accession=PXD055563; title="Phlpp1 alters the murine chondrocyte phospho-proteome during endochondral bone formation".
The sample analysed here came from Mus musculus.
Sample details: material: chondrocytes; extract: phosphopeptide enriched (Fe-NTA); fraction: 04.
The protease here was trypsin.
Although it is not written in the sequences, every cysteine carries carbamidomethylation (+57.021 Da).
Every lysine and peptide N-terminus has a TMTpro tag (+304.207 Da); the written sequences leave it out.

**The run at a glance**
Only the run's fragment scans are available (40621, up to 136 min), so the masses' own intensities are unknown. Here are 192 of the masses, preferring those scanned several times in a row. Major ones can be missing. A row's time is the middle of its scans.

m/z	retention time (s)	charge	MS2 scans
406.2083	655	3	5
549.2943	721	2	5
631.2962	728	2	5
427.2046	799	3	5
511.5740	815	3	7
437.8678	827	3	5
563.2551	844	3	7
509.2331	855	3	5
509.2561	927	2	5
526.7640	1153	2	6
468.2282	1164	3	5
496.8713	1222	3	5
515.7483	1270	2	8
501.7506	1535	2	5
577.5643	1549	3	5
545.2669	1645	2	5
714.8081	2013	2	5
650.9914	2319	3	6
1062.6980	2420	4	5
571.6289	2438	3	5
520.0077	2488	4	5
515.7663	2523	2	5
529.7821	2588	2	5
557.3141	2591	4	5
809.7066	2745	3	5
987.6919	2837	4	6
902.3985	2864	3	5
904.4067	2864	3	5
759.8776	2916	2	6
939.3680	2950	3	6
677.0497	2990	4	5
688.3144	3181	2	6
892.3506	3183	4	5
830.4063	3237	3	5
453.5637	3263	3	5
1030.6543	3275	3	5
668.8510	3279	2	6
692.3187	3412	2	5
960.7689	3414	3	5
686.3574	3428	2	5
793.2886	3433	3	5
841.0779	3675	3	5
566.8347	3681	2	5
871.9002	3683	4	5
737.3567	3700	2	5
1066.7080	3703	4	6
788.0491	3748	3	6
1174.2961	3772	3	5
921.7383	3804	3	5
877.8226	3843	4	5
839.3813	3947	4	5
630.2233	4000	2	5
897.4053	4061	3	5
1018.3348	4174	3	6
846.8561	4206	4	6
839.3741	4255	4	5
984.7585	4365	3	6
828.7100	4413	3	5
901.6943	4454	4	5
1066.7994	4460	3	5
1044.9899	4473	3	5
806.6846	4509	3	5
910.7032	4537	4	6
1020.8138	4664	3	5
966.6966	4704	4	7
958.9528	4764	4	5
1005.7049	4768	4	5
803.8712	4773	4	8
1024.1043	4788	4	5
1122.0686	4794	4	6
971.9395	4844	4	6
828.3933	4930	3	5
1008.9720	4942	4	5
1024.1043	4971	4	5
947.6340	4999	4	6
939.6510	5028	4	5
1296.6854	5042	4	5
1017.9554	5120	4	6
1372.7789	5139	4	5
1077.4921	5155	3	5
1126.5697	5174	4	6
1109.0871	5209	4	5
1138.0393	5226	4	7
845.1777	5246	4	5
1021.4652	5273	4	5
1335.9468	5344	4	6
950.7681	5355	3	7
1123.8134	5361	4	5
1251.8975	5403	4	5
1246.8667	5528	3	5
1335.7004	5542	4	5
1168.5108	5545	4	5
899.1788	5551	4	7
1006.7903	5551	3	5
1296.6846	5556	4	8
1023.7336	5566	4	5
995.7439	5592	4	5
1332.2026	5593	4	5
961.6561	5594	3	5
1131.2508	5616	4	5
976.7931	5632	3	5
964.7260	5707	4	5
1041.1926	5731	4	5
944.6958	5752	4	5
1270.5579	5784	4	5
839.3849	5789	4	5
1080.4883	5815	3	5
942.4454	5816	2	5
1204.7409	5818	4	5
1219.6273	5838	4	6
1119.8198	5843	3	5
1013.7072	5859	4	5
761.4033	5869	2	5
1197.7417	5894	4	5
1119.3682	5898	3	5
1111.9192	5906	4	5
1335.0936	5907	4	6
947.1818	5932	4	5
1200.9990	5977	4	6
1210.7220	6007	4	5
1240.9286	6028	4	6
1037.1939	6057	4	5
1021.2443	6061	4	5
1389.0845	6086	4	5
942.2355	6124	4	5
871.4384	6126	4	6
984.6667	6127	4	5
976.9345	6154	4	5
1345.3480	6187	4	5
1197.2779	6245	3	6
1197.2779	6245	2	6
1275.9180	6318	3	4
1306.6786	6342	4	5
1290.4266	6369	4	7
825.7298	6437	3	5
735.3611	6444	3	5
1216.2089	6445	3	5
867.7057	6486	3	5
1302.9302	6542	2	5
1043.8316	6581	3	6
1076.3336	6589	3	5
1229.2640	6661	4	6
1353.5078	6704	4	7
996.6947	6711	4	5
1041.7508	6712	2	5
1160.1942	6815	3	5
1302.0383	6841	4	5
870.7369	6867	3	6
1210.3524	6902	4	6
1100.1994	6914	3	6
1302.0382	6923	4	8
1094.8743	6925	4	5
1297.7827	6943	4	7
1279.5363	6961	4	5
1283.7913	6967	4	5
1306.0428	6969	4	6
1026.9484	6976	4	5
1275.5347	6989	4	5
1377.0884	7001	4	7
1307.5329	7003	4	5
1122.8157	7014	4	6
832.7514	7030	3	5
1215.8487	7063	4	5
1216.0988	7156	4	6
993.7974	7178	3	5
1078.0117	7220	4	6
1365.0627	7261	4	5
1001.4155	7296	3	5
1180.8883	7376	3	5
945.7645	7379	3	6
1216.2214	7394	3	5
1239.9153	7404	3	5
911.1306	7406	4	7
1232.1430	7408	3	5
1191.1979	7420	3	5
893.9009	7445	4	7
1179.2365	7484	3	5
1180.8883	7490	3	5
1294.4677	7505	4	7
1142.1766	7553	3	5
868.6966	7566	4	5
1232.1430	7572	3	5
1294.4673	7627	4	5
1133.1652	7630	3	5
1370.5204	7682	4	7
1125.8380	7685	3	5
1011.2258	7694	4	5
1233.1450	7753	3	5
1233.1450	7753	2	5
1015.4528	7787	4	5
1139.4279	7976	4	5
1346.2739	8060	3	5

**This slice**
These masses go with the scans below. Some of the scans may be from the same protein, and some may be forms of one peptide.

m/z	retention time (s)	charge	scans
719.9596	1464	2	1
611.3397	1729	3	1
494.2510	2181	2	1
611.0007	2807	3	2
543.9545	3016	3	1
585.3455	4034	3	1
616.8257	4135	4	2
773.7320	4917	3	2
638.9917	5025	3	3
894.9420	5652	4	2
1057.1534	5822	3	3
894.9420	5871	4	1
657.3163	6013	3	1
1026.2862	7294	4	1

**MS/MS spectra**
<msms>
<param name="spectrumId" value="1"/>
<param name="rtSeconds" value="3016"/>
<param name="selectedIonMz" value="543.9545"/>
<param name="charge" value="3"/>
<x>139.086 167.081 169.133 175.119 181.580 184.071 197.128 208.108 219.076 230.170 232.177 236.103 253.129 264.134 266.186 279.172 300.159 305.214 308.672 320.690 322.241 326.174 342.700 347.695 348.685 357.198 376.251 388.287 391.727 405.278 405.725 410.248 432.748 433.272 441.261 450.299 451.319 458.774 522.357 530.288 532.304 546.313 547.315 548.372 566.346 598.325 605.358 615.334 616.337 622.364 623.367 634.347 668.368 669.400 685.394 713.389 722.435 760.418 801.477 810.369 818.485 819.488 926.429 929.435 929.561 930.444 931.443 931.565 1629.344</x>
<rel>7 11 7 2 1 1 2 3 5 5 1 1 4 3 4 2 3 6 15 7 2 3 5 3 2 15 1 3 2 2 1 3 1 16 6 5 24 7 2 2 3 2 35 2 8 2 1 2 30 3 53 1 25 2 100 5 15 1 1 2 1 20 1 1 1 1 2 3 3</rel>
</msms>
Peak assignments:
169.133 int(PV-28)
197.128 int(PV)
305.214 intact tag
405.278 a(1)
410.248 y(5)(2+)
433.272 b(1)
451.319 y(1)
458.774 y(6)(2+)
530.288 b(2)-17
547.315 b(2)
566.346 y(2)
605.358 y(3)-18
616.337 b(3)-98
623.367 y(3)
713.389 b(4)-98
722.435 y(4)
801.477 y(5)-18
819.488 y(5)
Call: QNS[+79.9663]PPVGDK, probability 0.99
Protein: ATPase family AAA domain-containing protein 2 (Atad2, G3X963)

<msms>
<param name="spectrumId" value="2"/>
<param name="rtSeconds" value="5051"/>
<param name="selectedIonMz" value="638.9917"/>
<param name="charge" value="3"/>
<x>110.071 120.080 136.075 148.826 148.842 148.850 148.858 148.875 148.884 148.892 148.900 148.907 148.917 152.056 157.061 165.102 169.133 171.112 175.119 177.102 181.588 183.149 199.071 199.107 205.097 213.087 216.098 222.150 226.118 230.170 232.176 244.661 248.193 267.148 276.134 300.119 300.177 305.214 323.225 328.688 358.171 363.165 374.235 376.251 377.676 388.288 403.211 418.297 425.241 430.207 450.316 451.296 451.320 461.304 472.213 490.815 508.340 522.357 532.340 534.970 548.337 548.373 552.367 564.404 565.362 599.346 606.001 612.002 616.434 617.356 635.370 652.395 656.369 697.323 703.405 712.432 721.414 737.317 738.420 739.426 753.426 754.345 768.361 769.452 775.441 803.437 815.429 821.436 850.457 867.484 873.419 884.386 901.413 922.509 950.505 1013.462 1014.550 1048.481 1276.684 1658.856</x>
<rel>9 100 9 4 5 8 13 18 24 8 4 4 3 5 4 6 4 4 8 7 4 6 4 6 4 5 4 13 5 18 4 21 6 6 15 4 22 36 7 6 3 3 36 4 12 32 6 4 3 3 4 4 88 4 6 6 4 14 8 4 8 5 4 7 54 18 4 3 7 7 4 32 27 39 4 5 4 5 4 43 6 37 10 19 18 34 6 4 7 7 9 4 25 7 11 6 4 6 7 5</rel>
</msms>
Peak assignments:
120.080 immonium F
177.102 int(GF-28)
205.097 int(GF)
216.098 int(QS)
226.118 int(PQ)
276.134 int(FQ)
305.214 intact tag
363.165 int(FQS)
425.241 y(5)-18(2+)
430.207 int(PQGF)
451.320 y(1)
472.213 b(1)
548.337 y(2)-17
565.362 y(2)
599.346 b(3)-98
635.370 y(3)-17
652.395 y(3)
656.369 b(4)-98
697.323 b(3)
721.414 y(4)-18
737.317 b(4)-17
739.426 y(4)
754.345 b(4)
803.437 b(5)-98
850.457 y(5)-17
867.484 y(5)
873.419 a(5)
884.386 b(5)-17
901.413 b(5)
950.505 b(6)-98
1014.550 y(6)
1048.481 b(6)
Call: S[+79.9663]PQGFFQSSNK, probability 0.99
Protein: Transcriptional repressor NF-X1 (Nfx1, B1AY10)

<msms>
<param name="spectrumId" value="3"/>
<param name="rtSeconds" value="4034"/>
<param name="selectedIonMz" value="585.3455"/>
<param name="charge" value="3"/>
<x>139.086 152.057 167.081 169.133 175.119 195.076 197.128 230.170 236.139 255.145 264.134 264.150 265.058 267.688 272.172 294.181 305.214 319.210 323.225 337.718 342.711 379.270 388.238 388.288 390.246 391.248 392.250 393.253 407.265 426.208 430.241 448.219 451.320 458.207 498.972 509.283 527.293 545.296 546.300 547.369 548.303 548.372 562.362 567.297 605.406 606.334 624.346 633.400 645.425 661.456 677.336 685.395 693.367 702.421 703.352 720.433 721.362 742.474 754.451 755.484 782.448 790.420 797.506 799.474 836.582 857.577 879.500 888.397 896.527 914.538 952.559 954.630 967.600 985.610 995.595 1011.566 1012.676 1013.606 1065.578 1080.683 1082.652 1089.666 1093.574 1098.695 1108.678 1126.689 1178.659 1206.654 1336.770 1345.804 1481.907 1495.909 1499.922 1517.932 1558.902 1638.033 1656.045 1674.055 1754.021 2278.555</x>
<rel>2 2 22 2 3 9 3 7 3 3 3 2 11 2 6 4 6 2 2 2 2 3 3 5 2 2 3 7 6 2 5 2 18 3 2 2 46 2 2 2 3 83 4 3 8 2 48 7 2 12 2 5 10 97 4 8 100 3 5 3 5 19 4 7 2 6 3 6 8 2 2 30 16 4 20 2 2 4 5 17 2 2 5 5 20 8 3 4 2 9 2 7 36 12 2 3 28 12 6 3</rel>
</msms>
Peak assignments:
294.181 int(PPV)
305.214 intact tag
407.265 int(PPVL)
451.320 y(1)
548.372 y(2)
562.362 b(2)
605.406 a(3)
633.400 b(3)
661.456 y(3)
702.421 b(4)-98
799.474 b(5)-98
857.577 y(5)
896.527 b(6)-98
954.630 y(6)
995.595 b(7)-98
1065.578 a(7)
1093.574 b(7)
1108.678 b(8)-98
1178.659 a(8)
1206.654 b(8)
1754.021 precursor
Call: RTAS[+79.9663]PPVLPK, probability 0.99
Protein: PR domain zinc finger protein 2 (Prdm2, A2A7B5)

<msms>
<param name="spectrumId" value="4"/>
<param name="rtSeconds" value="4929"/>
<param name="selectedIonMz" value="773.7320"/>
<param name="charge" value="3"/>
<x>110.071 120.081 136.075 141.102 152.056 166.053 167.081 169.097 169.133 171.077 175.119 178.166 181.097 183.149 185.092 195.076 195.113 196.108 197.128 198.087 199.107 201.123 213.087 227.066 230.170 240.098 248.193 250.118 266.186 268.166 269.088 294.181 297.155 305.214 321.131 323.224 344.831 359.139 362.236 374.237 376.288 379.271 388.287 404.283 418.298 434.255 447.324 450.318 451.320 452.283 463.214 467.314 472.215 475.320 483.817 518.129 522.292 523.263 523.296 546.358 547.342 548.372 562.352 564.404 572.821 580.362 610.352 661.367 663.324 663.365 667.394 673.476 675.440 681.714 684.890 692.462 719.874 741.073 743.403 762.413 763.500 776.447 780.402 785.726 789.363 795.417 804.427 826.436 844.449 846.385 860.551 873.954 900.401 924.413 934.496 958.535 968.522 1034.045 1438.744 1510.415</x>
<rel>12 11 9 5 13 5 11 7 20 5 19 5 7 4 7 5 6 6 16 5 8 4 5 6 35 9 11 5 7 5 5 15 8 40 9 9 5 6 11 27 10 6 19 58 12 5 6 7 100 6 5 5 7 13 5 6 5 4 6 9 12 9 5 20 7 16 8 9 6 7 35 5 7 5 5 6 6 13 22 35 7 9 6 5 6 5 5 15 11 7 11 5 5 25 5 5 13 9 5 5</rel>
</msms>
Peak assignments:
268.166 int(PVA)
297.155 int(PAQ)
305.214 intact tag
359.139 int(PCT)
376.288 a(1)
404.283 b(1)
451.320 y(1)
564.404 y(2)
661.367 b(3)
675.440 y(3)-17
692.462 y(3)
762.413 b(4)
763.500 y(4)
860.551 y(5)
958.535 b(6)
Call: VPCTPVACST[+79.9663]PAQLK isolated at M+2, probability 0.65; or VPCTPVACS[+79.9663]TPAQLK isolated at M+2, probability 0.25
Positional isomers that this scan does not fully resolve.
Protein: ATPase family AAA domain-containing protein 2 (Atad2, G3X963)

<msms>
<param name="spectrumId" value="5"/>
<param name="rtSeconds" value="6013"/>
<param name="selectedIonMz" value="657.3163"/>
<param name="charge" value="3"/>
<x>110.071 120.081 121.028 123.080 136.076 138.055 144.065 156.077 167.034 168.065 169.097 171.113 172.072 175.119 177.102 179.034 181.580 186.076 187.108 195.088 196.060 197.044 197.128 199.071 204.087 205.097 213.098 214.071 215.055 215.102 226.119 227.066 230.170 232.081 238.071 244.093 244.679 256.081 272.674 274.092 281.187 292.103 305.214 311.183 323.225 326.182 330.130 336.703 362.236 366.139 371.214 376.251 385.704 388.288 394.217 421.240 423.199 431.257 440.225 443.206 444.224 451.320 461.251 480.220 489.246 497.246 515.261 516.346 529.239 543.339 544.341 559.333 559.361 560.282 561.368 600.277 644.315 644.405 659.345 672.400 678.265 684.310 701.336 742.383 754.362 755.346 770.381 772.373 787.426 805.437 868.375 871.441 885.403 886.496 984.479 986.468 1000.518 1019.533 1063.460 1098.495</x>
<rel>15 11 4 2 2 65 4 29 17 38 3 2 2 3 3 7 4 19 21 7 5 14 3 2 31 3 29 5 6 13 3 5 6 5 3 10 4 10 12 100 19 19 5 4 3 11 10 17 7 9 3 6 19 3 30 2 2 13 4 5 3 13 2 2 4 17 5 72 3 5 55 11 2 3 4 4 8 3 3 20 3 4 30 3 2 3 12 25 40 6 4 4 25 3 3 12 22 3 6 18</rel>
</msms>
Peak assignments:
110.071 immonium H
120.081 immonium F
156.077 y(1)
195.088 y(2)-18
213.098 y(2)
305.214 intact tag
326.182 y(3)
330.130 int(DVD)
362.236 b(1)
423.199 y(4)-17
431.257 b(2)-98
440.225 y(4)
480.220 y(5)-17
497.246 y(5)
529.239 b(2)
544.341 b(3)-98
644.315 y(6)
672.400 b(4)-98
684.310 y(7)-17
701.336 y(7)
742.383 a(4)
755.346 y(8)-17
770.381 b(4)
772.373 y(8)
787.426 b(5)-98
868.375 b(5)-17
871.441 y(9)
885.403 b(5)
886.496 b(6)-98
984.479 b(6)
986.468 y(10)
Call: GS[+79.9663]LQDVDVAGFGNLGH, probability 0.99
Protein: Pleckstrin homology-like domain family B member 2 (Phldb2, Q8K1N2)

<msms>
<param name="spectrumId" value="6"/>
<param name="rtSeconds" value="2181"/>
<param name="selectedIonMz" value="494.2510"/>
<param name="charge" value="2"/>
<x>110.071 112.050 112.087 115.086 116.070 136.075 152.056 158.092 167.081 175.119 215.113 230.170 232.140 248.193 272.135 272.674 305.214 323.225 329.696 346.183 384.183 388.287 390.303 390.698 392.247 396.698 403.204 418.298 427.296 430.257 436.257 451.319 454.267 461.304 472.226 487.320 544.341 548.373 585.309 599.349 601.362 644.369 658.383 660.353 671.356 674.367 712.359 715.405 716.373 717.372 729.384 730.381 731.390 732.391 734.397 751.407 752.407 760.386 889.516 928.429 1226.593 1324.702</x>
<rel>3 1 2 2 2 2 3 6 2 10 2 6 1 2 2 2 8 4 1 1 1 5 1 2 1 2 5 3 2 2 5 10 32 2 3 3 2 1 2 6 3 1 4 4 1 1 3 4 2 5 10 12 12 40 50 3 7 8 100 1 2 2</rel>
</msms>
Peak assignments:
112.087 immonium R-17
158.092 y(1)-17
175.119 y(1)
215.113 y(2)-17
232.140 y(2)
272.135 y(3)-17
305.214 intact tag
346.183 y(4)
390.303 a(1)
403.204 y(5)
418.298 b(1)
472.226 y(6)-98
487.320 b(2)-98
544.341 b(3)-98
601.362 b(4)-98
658.383 b(5)-98
715.405 b(6)-98
Call: LS[+79.9663]GGGGR, probability 0.90
Protein: SHC-transforming protein 1 (Shc1, P98083) (or a close relative)

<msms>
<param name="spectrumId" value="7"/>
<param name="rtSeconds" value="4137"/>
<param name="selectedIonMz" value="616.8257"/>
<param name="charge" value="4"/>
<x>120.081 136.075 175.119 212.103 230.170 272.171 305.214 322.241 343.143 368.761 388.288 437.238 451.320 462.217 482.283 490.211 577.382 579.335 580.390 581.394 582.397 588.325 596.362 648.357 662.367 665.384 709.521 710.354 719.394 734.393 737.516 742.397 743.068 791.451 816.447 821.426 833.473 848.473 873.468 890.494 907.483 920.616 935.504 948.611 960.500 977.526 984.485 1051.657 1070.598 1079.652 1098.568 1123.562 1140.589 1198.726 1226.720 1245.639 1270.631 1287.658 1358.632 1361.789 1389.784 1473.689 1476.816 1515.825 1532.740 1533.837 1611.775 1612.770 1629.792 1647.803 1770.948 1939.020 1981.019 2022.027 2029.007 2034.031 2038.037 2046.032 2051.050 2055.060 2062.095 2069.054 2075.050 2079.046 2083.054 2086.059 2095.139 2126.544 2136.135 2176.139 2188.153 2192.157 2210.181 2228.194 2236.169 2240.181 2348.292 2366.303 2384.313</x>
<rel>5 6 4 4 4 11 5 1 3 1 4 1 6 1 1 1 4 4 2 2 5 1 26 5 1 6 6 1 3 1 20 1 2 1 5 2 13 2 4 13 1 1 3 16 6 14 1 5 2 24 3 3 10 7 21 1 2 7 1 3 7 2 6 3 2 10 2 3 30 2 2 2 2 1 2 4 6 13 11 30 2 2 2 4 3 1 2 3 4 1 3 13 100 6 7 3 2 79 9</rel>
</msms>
Peak assignments:
120.081 immonium F
136.075 immonium Y
175.119 y(1)
212.103 int(PN)
272.171 y(2)
305.214 intact tag
343.143 int(PNM)
482.283 y(4)-17
490.211 int(PNMF)
579.335 y(5)-17
596.362 y(5)
665.384 y(6)-98
709.521 a(1)
737.516 b(1)
833.473 y(8)-98
890.494 y(9)-98
920.616 a(3)
948.611 b(3)
977.526 y(10)-98
1051.657 a(4)
1079.652 b(4)
1140.589 y(11)-98
1198.726 a(5)
1226.720 b(5)
1287.658 y(12)-98
1361.789 a(6)
1389.784 b(6)
1476.816 b(7)
1515.825 b(8)-18
1532.740 y(14)-98
1533.837 b(8)
1629.792 y(15)-98
1770.948 b(11)-98
2095.139 b(14)-98
Call: KPNMFYSGPAS[+79.9663]PARPR, probability 0.99
Protein: ATPase family AAA domain-containing protein 2 (Atad2, G3X963)

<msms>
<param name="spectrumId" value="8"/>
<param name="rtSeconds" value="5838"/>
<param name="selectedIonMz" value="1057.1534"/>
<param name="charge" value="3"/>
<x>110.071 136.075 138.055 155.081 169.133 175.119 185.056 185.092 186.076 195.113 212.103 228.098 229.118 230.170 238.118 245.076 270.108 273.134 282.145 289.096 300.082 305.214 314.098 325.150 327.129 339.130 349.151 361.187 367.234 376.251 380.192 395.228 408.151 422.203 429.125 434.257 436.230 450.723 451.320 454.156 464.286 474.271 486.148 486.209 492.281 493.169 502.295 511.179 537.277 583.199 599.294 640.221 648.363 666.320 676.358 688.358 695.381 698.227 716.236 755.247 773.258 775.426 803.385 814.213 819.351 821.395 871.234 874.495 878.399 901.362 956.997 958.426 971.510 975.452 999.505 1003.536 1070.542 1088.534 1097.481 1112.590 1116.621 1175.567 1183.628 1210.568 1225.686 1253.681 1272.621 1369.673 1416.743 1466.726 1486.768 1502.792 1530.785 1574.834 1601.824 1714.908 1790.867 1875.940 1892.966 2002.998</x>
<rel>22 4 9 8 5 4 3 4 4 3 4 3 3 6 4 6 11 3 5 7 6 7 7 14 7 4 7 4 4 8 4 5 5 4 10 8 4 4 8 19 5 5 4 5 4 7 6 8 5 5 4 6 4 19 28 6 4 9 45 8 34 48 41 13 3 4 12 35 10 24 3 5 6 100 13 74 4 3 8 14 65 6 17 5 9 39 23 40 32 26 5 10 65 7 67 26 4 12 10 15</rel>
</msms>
Peak assignments:
175.119 y(1)
282.145 int(PPS)
305.214 intact tag
325.150 y(6)-17(2+)
376.251 b(1)
395.228 int(PPSI)
436.230 y(4)
492.281 int(PPPSI)
502.295 b(3)-98
537.277 y(5)
666.320 y(6)
688.358 b(5)-98
803.385 b(6)-98
878.399 y(8)
901.362 b(6)
958.426 y(9)-17
975.452 y(9)
999.505 b(8)-98
1088.534 y(10)
1097.481 b(8)
1112.590 b(9)-98
1175.567 y(11)
1183.628 b(10)-98
1210.568 b(9)
1272.621 y(12)
1369.673 y(13)
1466.726 y(14)
1790.867 y(18)-98
Call: AGS[+79.9663]GEDPVLAPSGT[+79.9663]PPPSIPPDETFGGR, probability 0.75; or AGS[+79.9663]GEDPVLAPS[+79.9663]GTPPPSIPPDETFGGR, probability 0.25
Positional isomers that this scan does not fully resolve.
Protein: Proline-, glutamic acid- and leucine-rich protein 1 (Pelp1, Q9DBD5)

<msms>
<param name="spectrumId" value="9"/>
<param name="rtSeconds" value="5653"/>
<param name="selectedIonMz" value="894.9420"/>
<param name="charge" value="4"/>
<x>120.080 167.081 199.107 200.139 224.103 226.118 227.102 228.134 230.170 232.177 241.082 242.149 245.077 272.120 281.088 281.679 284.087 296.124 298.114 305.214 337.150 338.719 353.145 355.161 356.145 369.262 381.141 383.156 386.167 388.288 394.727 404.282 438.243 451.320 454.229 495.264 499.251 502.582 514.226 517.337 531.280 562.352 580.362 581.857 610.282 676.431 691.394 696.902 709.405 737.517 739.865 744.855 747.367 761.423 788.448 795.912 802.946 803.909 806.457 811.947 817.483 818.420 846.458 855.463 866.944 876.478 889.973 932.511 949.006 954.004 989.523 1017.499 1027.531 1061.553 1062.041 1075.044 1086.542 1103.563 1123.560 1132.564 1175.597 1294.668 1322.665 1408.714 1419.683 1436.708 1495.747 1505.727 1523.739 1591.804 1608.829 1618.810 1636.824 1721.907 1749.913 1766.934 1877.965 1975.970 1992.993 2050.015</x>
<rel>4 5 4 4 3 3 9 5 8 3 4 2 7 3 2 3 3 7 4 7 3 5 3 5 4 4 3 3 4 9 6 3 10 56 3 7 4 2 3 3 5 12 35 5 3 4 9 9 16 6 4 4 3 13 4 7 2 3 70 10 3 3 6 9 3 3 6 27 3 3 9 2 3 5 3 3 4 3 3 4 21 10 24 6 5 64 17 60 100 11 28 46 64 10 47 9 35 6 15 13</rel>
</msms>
Peak assignments:
120.080 immonium F
199.107 int(PE-28)
200.139 int(NL-28)
227.102 int(PE)
228.134 int(NL)
242.149 int(LQ)
245.077 int(ED)
281.679 y(2)-18(2+)
305.214 intact tag
356.145 int(PEE)
386.167 int(N[+0.9840]GVN)
394.727 y(4)-18(2+)
404.282 b(1)
438.243 y(5)-98(2+)
451.320 y(1)
495.264 y(6)-98(2+)
531.280 b(6)(2+)
562.352 y(2)-18
580.362 y(2)
691.394 y(3)-18
709.405 y(3)
788.448 y(4)-18
806.457 y(4)
817.483 b(4)
866.944 b(12)-17(2+)
932.511 b(5)
989.523 y(6)-98
1061.553 b(6)
1075.044 b(16)(2+)
1103.563 y(7)-98
1123.560 b(17)-17(2+)
1175.597 b(7)
1294.668 a(8)
1322.665 b(8)
1408.714 a(9)
1419.683 b(9)-17
1436.708 b(9)
1495.747 a(10)
1505.727 b(10)-18
1523.739 b(10)
1608.829 a(11)
1618.810 b(11)-18
1636.824 b(11)
1721.907 a(12)
1749.913 b(12)
1877.965 b(13)
1975.970 b(14)-17
1992.993 b(14)
2050.015 b(15)
Call: VRQEDENFNSLLQN[+0.9840]GVNLNNS[+79.9663]PEEK, probability 0.90
Protein: Erbin (Erbin, Q80TH2)

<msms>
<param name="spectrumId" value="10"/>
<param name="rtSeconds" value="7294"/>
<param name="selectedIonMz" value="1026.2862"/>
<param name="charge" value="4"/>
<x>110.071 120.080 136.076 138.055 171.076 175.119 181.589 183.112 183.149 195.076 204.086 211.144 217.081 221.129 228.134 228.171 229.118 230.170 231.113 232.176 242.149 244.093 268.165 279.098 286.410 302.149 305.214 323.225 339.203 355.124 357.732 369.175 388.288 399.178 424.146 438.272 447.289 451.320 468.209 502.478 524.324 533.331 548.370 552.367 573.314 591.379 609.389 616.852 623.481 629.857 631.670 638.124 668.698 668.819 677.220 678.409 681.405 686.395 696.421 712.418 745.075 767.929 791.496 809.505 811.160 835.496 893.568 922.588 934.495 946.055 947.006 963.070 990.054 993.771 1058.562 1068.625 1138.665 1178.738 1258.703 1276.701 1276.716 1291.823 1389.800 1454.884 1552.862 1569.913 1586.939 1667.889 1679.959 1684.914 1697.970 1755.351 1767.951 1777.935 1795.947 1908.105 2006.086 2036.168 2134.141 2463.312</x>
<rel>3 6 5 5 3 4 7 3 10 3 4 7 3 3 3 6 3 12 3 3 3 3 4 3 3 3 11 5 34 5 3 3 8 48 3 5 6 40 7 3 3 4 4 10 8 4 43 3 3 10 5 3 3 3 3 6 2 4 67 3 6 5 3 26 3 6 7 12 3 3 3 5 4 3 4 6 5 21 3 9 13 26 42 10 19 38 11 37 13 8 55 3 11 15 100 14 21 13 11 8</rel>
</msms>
Peak assignments:
120.080 immonium F
136.076 immonium Y
183.149 int(PL-28)
211.144 int(PL)
217.081 int(SE)
228.134 int(QV)
242.149 int(LQ)
244.093 int(DQ)
279.098 int(YD)
305.214 intact tag
339.203 int(QPL)
438.272 int(PLQV)
447.289 b(3)-98(2+)
451.320 y(1)
533.331 b(5)-98(2+)
552.367 y(2)
573.314 b(5)-18(2+)
591.379 y(3)-18
609.389 y(3)
629.857 b(6)-18(2+)
678.409 y(4)-18
686.395 b(7)-18(2+)
696.421 y(4)
767.929 b(8)-18(2+)
791.496 y(5)-18
809.505 y(5)
893.568 b(3)-98
922.588 y(6)
947.006 b(11)(2+)
1058.562 b(13)-18(2+)
1138.665 y(8)
1178.738 b(6)-98
1258.703 b(6)-18
1276.716 b(6)
1291.823 b(7)-98
1389.800 b(7)
1454.884 b(8)-98
1552.862 b(8)
1569.913 b(9)-98
1667.889 b(9)
1697.970 b(10)-98
1767.951 a(10)
1777.935 b(10)-18
1795.947 b(10)
1908.105 b(12)-98
2006.086 b(12)
2036.168 b(13)-98
2134.141 b(13)
2463.312 b(16)-18
Call: SKS[+79.9663]ATLLYDQPLQVFTAAS[+79.9663]SSSELLSGTK, probability 0.25; or SKS[+79.9663]ATLLYDQPLQVFTAASS[+79.9663]SSELLSGTK, probability 0.20; or SKS[+79.9663]ATLLYDQPLQVFTAASSS[+79.9663]SELLSGTK, probability 0.15; or SKS[+79.9663]ATLLYDQPLQVFT[+79.9663]AASSSSELLSGTK, probability 0.15
Positional isomers that this scan does not fully resolve.
Protein: Erbin (Erbin, Q80TH2), if the peptide is right

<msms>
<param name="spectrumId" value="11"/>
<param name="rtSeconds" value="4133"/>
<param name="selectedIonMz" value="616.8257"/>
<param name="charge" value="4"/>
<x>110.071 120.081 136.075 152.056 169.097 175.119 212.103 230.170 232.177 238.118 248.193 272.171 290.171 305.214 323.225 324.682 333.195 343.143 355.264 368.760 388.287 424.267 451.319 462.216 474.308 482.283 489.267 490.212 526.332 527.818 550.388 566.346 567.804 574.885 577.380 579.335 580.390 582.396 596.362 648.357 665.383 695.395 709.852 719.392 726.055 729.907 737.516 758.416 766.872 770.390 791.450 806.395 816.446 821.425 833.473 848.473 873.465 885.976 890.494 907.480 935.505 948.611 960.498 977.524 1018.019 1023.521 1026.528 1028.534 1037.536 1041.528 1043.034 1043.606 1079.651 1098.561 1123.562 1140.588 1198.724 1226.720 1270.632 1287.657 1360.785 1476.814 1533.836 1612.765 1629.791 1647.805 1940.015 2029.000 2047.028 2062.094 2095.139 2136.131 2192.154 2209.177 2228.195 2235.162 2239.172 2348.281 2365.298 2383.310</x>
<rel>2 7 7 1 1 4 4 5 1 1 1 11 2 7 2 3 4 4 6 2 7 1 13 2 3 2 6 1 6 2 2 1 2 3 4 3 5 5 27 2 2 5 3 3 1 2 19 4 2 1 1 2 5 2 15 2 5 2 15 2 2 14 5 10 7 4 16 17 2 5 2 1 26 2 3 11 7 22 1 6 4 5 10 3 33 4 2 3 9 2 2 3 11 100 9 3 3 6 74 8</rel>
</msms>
The same precursor as scan 7 and at about the same time. Recurring here: scan 7's b(3), b(4), b(5), b(7), b(8), y(1), y(2) and y(5).
Peak assignments:
120.081 immonium F
136.075 immonium Y
169.097 int(PA)
175.119 y(1)
212.103 int(PN)
272.171 y(2)
290.171 y(5)-17(2+)
305.214 intact tag
333.195 y(6)-98(2+)
343.143 int(PNM)
482.283 y(4)-17
489.267 y(10)-98(2+)
490.212 int(PNMF)
579.335 y(5)-17
596.362 y(5)
665.383 y(6)-98
695.395 b(6)(2+)
709.852 y(13)-98(2+)
729.907 b(7)-18(2+)
737.516 b(1)
758.416 b(8)-18(2+)
766.872 y(14)-98(2+)
833.473 y(8)-98
885.976 b(11)-98(2+)
890.494 y(9)-98
948.611 b(3)
977.524 y(10)-98
1079.651 b(4)
1140.588 y(11)-98
1198.724 a(5)
1226.720 b(5)
1287.657 y(12)-98
1476.814 b(7)
1533.836 b(8)
1629.791 y(15)-98
2095.139 b(14)-98
Call: KPNMFYSGPAS[+79.9663]PARPR, probability 0.99
Protein: ATPase family AAA domain-containing protein 2 (Atad2, G3X963)

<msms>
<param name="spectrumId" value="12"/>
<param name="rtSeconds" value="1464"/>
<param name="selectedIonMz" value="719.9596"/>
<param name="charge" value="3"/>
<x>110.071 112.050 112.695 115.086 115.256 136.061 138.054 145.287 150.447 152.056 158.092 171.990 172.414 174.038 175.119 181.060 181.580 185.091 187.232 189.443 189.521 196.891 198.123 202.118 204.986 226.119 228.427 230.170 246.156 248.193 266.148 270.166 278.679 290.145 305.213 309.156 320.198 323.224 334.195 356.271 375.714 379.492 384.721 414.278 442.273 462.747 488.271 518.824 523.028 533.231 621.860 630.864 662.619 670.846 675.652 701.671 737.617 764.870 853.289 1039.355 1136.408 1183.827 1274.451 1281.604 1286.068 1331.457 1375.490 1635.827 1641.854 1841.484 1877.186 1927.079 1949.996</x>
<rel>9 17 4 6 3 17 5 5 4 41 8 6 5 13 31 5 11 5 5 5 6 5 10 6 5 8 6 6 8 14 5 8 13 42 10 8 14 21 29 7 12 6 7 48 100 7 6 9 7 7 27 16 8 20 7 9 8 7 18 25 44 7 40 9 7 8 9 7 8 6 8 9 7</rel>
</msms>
Peak assignments:
110.071 immonium H
158.092 y(1)-17
175.119 y(1)
198.123 int(PQ-28)
226.119 int(PQ)
270.166 b(2)(2+)
290.145 y(2)
305.213 intact tag
334.195 b(3)(2+)
375.714 b(4)-18(2+)
384.721 b(4)(2+)
414.278 a(1)
442.273 b(1)
462.747 b(6)-98(2+)
533.231 y(4)
853.289 y(6)
1039.355 y(8)
1136.408 y(9)
Call: HPQTSS[+79.9663]PGECCQDDR, probability 0.60; or HPQT[+79.9663]SSPGECCQDDR, probability 0.20; or HPQTS[+79.9663]SPGECCQDDR, probability 0.15
Positional isomers that this scan does not fully resolve.
Protein: Erbin (Erbin, Q80TH2)

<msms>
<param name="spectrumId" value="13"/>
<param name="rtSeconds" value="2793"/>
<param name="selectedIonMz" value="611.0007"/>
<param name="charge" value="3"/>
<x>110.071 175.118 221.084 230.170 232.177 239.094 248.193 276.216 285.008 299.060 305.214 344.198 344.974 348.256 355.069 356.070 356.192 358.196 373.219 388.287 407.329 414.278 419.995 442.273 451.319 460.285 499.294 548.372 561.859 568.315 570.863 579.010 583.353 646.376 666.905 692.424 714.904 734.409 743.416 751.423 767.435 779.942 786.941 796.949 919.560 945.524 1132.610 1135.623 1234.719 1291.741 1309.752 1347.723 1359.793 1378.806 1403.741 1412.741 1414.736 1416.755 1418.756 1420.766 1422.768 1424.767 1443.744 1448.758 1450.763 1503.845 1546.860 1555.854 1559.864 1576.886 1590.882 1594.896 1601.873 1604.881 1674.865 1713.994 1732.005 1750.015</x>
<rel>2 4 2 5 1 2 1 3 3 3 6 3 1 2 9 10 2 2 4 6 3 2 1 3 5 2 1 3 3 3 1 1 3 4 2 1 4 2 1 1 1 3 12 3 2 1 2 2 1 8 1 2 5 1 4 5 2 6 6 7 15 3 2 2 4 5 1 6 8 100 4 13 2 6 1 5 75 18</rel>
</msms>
Peak assignments:
110.071 immonium H
175.118 y(1)
305.214 intact tag
356.192 y(3)-17
358.196 b(4)-98(2+)
373.219 y(3)
414.278 a(1)
442.273 b(1)
460.285 y(5)(2+)
499.294 b(2)
568.315 b(3)-98
583.353 y(7)(2+)
646.376 y(9)-98(2+)
919.560 y(5)
1234.719 y(8)-98
1291.741 y(9)-98
Call: HGS[+79.9663]FVNKPTR, probability 0.90
Protein: SHC-transforming protein 1 (Shc1, P98083)

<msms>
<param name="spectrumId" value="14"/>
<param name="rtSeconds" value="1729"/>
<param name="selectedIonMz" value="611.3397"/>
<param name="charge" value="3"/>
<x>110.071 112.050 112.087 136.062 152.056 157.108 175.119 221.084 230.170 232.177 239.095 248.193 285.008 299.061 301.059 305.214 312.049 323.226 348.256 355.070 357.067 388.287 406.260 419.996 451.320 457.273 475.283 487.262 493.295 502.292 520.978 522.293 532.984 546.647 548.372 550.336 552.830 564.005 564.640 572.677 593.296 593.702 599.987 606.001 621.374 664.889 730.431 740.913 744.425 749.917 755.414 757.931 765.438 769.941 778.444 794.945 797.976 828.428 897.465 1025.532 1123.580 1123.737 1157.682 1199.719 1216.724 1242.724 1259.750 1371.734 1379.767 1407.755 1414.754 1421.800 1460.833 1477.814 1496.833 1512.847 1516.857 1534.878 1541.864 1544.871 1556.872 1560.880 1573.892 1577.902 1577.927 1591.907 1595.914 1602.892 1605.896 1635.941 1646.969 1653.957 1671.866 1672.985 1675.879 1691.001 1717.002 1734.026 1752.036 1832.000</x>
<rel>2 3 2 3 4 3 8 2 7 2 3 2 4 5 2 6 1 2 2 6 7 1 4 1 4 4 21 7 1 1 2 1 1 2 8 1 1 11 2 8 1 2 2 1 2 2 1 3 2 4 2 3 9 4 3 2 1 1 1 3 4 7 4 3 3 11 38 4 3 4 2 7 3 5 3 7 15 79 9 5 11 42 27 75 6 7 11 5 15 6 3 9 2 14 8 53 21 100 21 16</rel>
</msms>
Peak assignments:
112.087 immonium R-17
157.108 y(1)-18
175.119 y(1)
305.214 intact tag
406.260 b(1)
475.283 b(2)-98
487.262 y(4)
621.374 y(8)-18(2+)
664.889 y(9)-98(2+)
1242.724 y(8)-17
1259.750 y(8)
1832.000 precursor
Call: TS[+79.9663]PSKRPNTR, probability 0.75
Protein: Erbin (Erbin, Q80TH2), if the peptide is right

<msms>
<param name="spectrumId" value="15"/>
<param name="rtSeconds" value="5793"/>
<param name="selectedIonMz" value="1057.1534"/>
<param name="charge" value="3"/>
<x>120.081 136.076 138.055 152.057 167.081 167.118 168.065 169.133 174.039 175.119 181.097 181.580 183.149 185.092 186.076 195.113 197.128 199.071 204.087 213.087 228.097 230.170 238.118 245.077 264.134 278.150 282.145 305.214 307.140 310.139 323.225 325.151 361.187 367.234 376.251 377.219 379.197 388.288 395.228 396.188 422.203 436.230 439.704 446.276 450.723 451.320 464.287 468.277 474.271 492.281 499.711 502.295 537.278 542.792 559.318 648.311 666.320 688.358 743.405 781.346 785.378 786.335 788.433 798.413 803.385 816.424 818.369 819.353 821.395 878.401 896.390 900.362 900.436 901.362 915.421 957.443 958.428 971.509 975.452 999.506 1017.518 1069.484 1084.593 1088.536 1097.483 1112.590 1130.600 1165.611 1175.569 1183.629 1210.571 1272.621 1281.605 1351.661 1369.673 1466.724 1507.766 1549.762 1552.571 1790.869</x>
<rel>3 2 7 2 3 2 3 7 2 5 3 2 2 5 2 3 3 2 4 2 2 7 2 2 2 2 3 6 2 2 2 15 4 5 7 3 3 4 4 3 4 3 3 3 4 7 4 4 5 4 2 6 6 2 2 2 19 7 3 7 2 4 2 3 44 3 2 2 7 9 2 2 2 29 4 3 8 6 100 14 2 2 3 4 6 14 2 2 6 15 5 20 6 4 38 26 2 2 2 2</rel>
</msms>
Peak assignments:
120.081 immonium F
167.081 int(PS-18)
167.118 int(PP-28)
169.133 int(PV-28)
175.119 y(1)
185.092 int(PS)
195.113 int(PP)
197.128 int(PV)
213.087 int(DP)
245.077 int(ED)
264.134 int(PPS-18)
282.145 int(PPS)
305.214 intact tag
310.139 int(PPD)
325.151 y(6)-17(2+)
376.251 b(1)
379.197 int(PPPS)
395.228 int(PPSI)
436.230 y(4)
439.704 y(8)(2+)
492.281 int(PPPSI)
502.295 b(3)-98
537.278 y(5)
559.318 b(4)-98
648.311 y(6)-18
666.320 y(6)
688.358 b(5)-98
781.346 y(7)
786.335 b(5)
803.385 b(6)-98
878.401 y(8)
900.436 b(7)-98
901.362 b(6)
957.443 y(9)-18
958.428 y(9)-17
975.452 y(9)
999.506 b(8)-98
1069.484 a(8)
1088.536 y(10)
1097.483 b(8)
1112.590 b(9)-98
1175.569 y(11)
1183.629 b(10)-98
1210.571 b(9)
1272.621 y(12)
1281.605 b(10)
1351.661 y(13)-18
1369.673 y(13)
1466.724 y(14)
1549.762 y(15)-98
1790.869 y(18)-98
Call: AGS[+79.9663]GEDPVLAPSGT[+79.9663]PPPSIPPDETFGGR, probability 0.85; or AGS[+79.9663]GEDPVLAPS[+79.9663]GTPPPSIPPDETFGGR, probability 0.10
Positional isomers that this scan does not fully resolve.
Protein: Proline-, glutamic acid- and leucine-rich protein 1 (Pelp1, Q9DBD5)

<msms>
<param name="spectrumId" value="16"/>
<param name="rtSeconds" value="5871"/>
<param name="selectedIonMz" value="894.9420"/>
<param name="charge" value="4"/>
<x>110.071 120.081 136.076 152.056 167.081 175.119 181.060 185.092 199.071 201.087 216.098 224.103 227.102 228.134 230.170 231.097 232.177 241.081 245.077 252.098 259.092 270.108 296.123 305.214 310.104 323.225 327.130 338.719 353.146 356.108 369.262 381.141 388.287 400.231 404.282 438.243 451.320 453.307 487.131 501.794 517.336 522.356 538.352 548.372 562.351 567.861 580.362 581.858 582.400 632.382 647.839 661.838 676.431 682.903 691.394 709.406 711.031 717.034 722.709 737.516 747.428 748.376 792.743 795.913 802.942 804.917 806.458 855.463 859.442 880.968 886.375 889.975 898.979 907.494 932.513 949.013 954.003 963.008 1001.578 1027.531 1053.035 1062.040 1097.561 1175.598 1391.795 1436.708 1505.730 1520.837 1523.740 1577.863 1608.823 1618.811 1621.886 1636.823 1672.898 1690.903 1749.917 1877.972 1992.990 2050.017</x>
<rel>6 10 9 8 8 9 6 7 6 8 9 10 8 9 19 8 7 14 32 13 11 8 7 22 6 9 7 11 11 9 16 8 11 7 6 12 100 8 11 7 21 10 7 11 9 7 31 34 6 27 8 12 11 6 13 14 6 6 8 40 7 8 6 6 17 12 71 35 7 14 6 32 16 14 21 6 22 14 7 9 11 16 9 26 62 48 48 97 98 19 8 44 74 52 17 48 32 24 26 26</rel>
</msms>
The same precursor as scan 9, but 4 min later. Recurring here: that scan's b(12), b(13), b(14), b(15), y(1), y(2), y(3) and y(4).
Peak assignments:
120.081 immonium F
305.214 intact tag
404.282 b(1)
438.243 y(5)-98(2+)
451.320 y(1)
562.351 y(2)-18
580.362 y(2)
661.838 b(8)(2+)
691.394 y(3)-18
709.406 y(3)
806.458 y(4)
932.513 b(5)
1175.598 b(7)
1436.708 b(9)
1505.730 b(10)-18
1523.740 b(10)
1608.823 a(11)
1618.811 b(11)-18
1636.823 b(11)
1749.917 b(12)
1877.972 b(13)
1992.990 b(14)
2050.017 b(15)
Call: VRQEDENFNSLLQN[+0.9840]GVNLNNS[+79.9663]PEEK, probability 0.85
Protein: Erbin (Erbin, Q80TH2)

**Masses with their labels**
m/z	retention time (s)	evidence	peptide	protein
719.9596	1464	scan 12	HPQTSS[+79.9663]PGECCQDDR (site uncertain)	Erbin
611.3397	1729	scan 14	TS[+79.9663]PSKRPNTR (uncertain)	Erbin, if the peptide is right
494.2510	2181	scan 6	LS[+79.9663]GGGGR	Shc1 (or a close relative)
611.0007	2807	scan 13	HGS[+79.9663]FVNKPTR	Shc1
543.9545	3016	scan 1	QNS[+79.9663]PPVGDK	Atad2
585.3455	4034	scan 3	RTAS[+79.9663]PPVLPK	Prdm2
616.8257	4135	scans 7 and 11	KPNMFYSGPAS[+79.9663]PARPR	Atad2
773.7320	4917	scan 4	VPCTPVACST[+79.9663]PAQLK isolated at M+2 (site uncertain)	Atad2
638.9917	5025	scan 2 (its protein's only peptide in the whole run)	S[+79.9663]PQGFFQSSNK	Nfx1 (rests on one peptide)
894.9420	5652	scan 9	VRQEDENFNSLLQN[+0.9840]GVNLNNS[+79.9663]PEEK	Erbin
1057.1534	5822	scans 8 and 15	AGS[+79.9663]GEDPVLAPSGT[+79.9663]PPPSIPPDETFGGR (site uncertain)	Pelp1
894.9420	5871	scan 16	VRQEDENFNSLLQN[+0.9840]GVNLNNS[+79.9663]PEEK	Erbin
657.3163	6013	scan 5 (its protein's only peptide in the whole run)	GS[+79.9663]LQDVDVAGFGNLGH	Phldb2 (rests on one peptide)
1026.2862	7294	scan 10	SKS[+79.9663]ATLLYDQPLQVFTAAS[+79.9663]SSSELLSGTK (only a guess)	Erbin, if the peptide is right

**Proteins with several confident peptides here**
- Scans 1, 4, 7 and 11: 3 peptides of ATPase family AAA domain-containing protein 2 (Atad2, G3X963). These scans cover residues 297-312, 1102-1110 and 1122-1136 of its 1364 residues.
- Scans 6 and 13: 2 peptides of SHC-transforming protein 1 (Shc1, P98083). These scans cover residues 114-120 and 137-146 of its 579 residues. 1 of the peptides could also come from a close relative.
- Scans 9, 12 and 16: 2 peptides of Erbin (Erbin, Q80TH2). These scans cover residues 692-716 and 1204-1218 of its 1402 residues. Scans 10 and 14 may belong here too.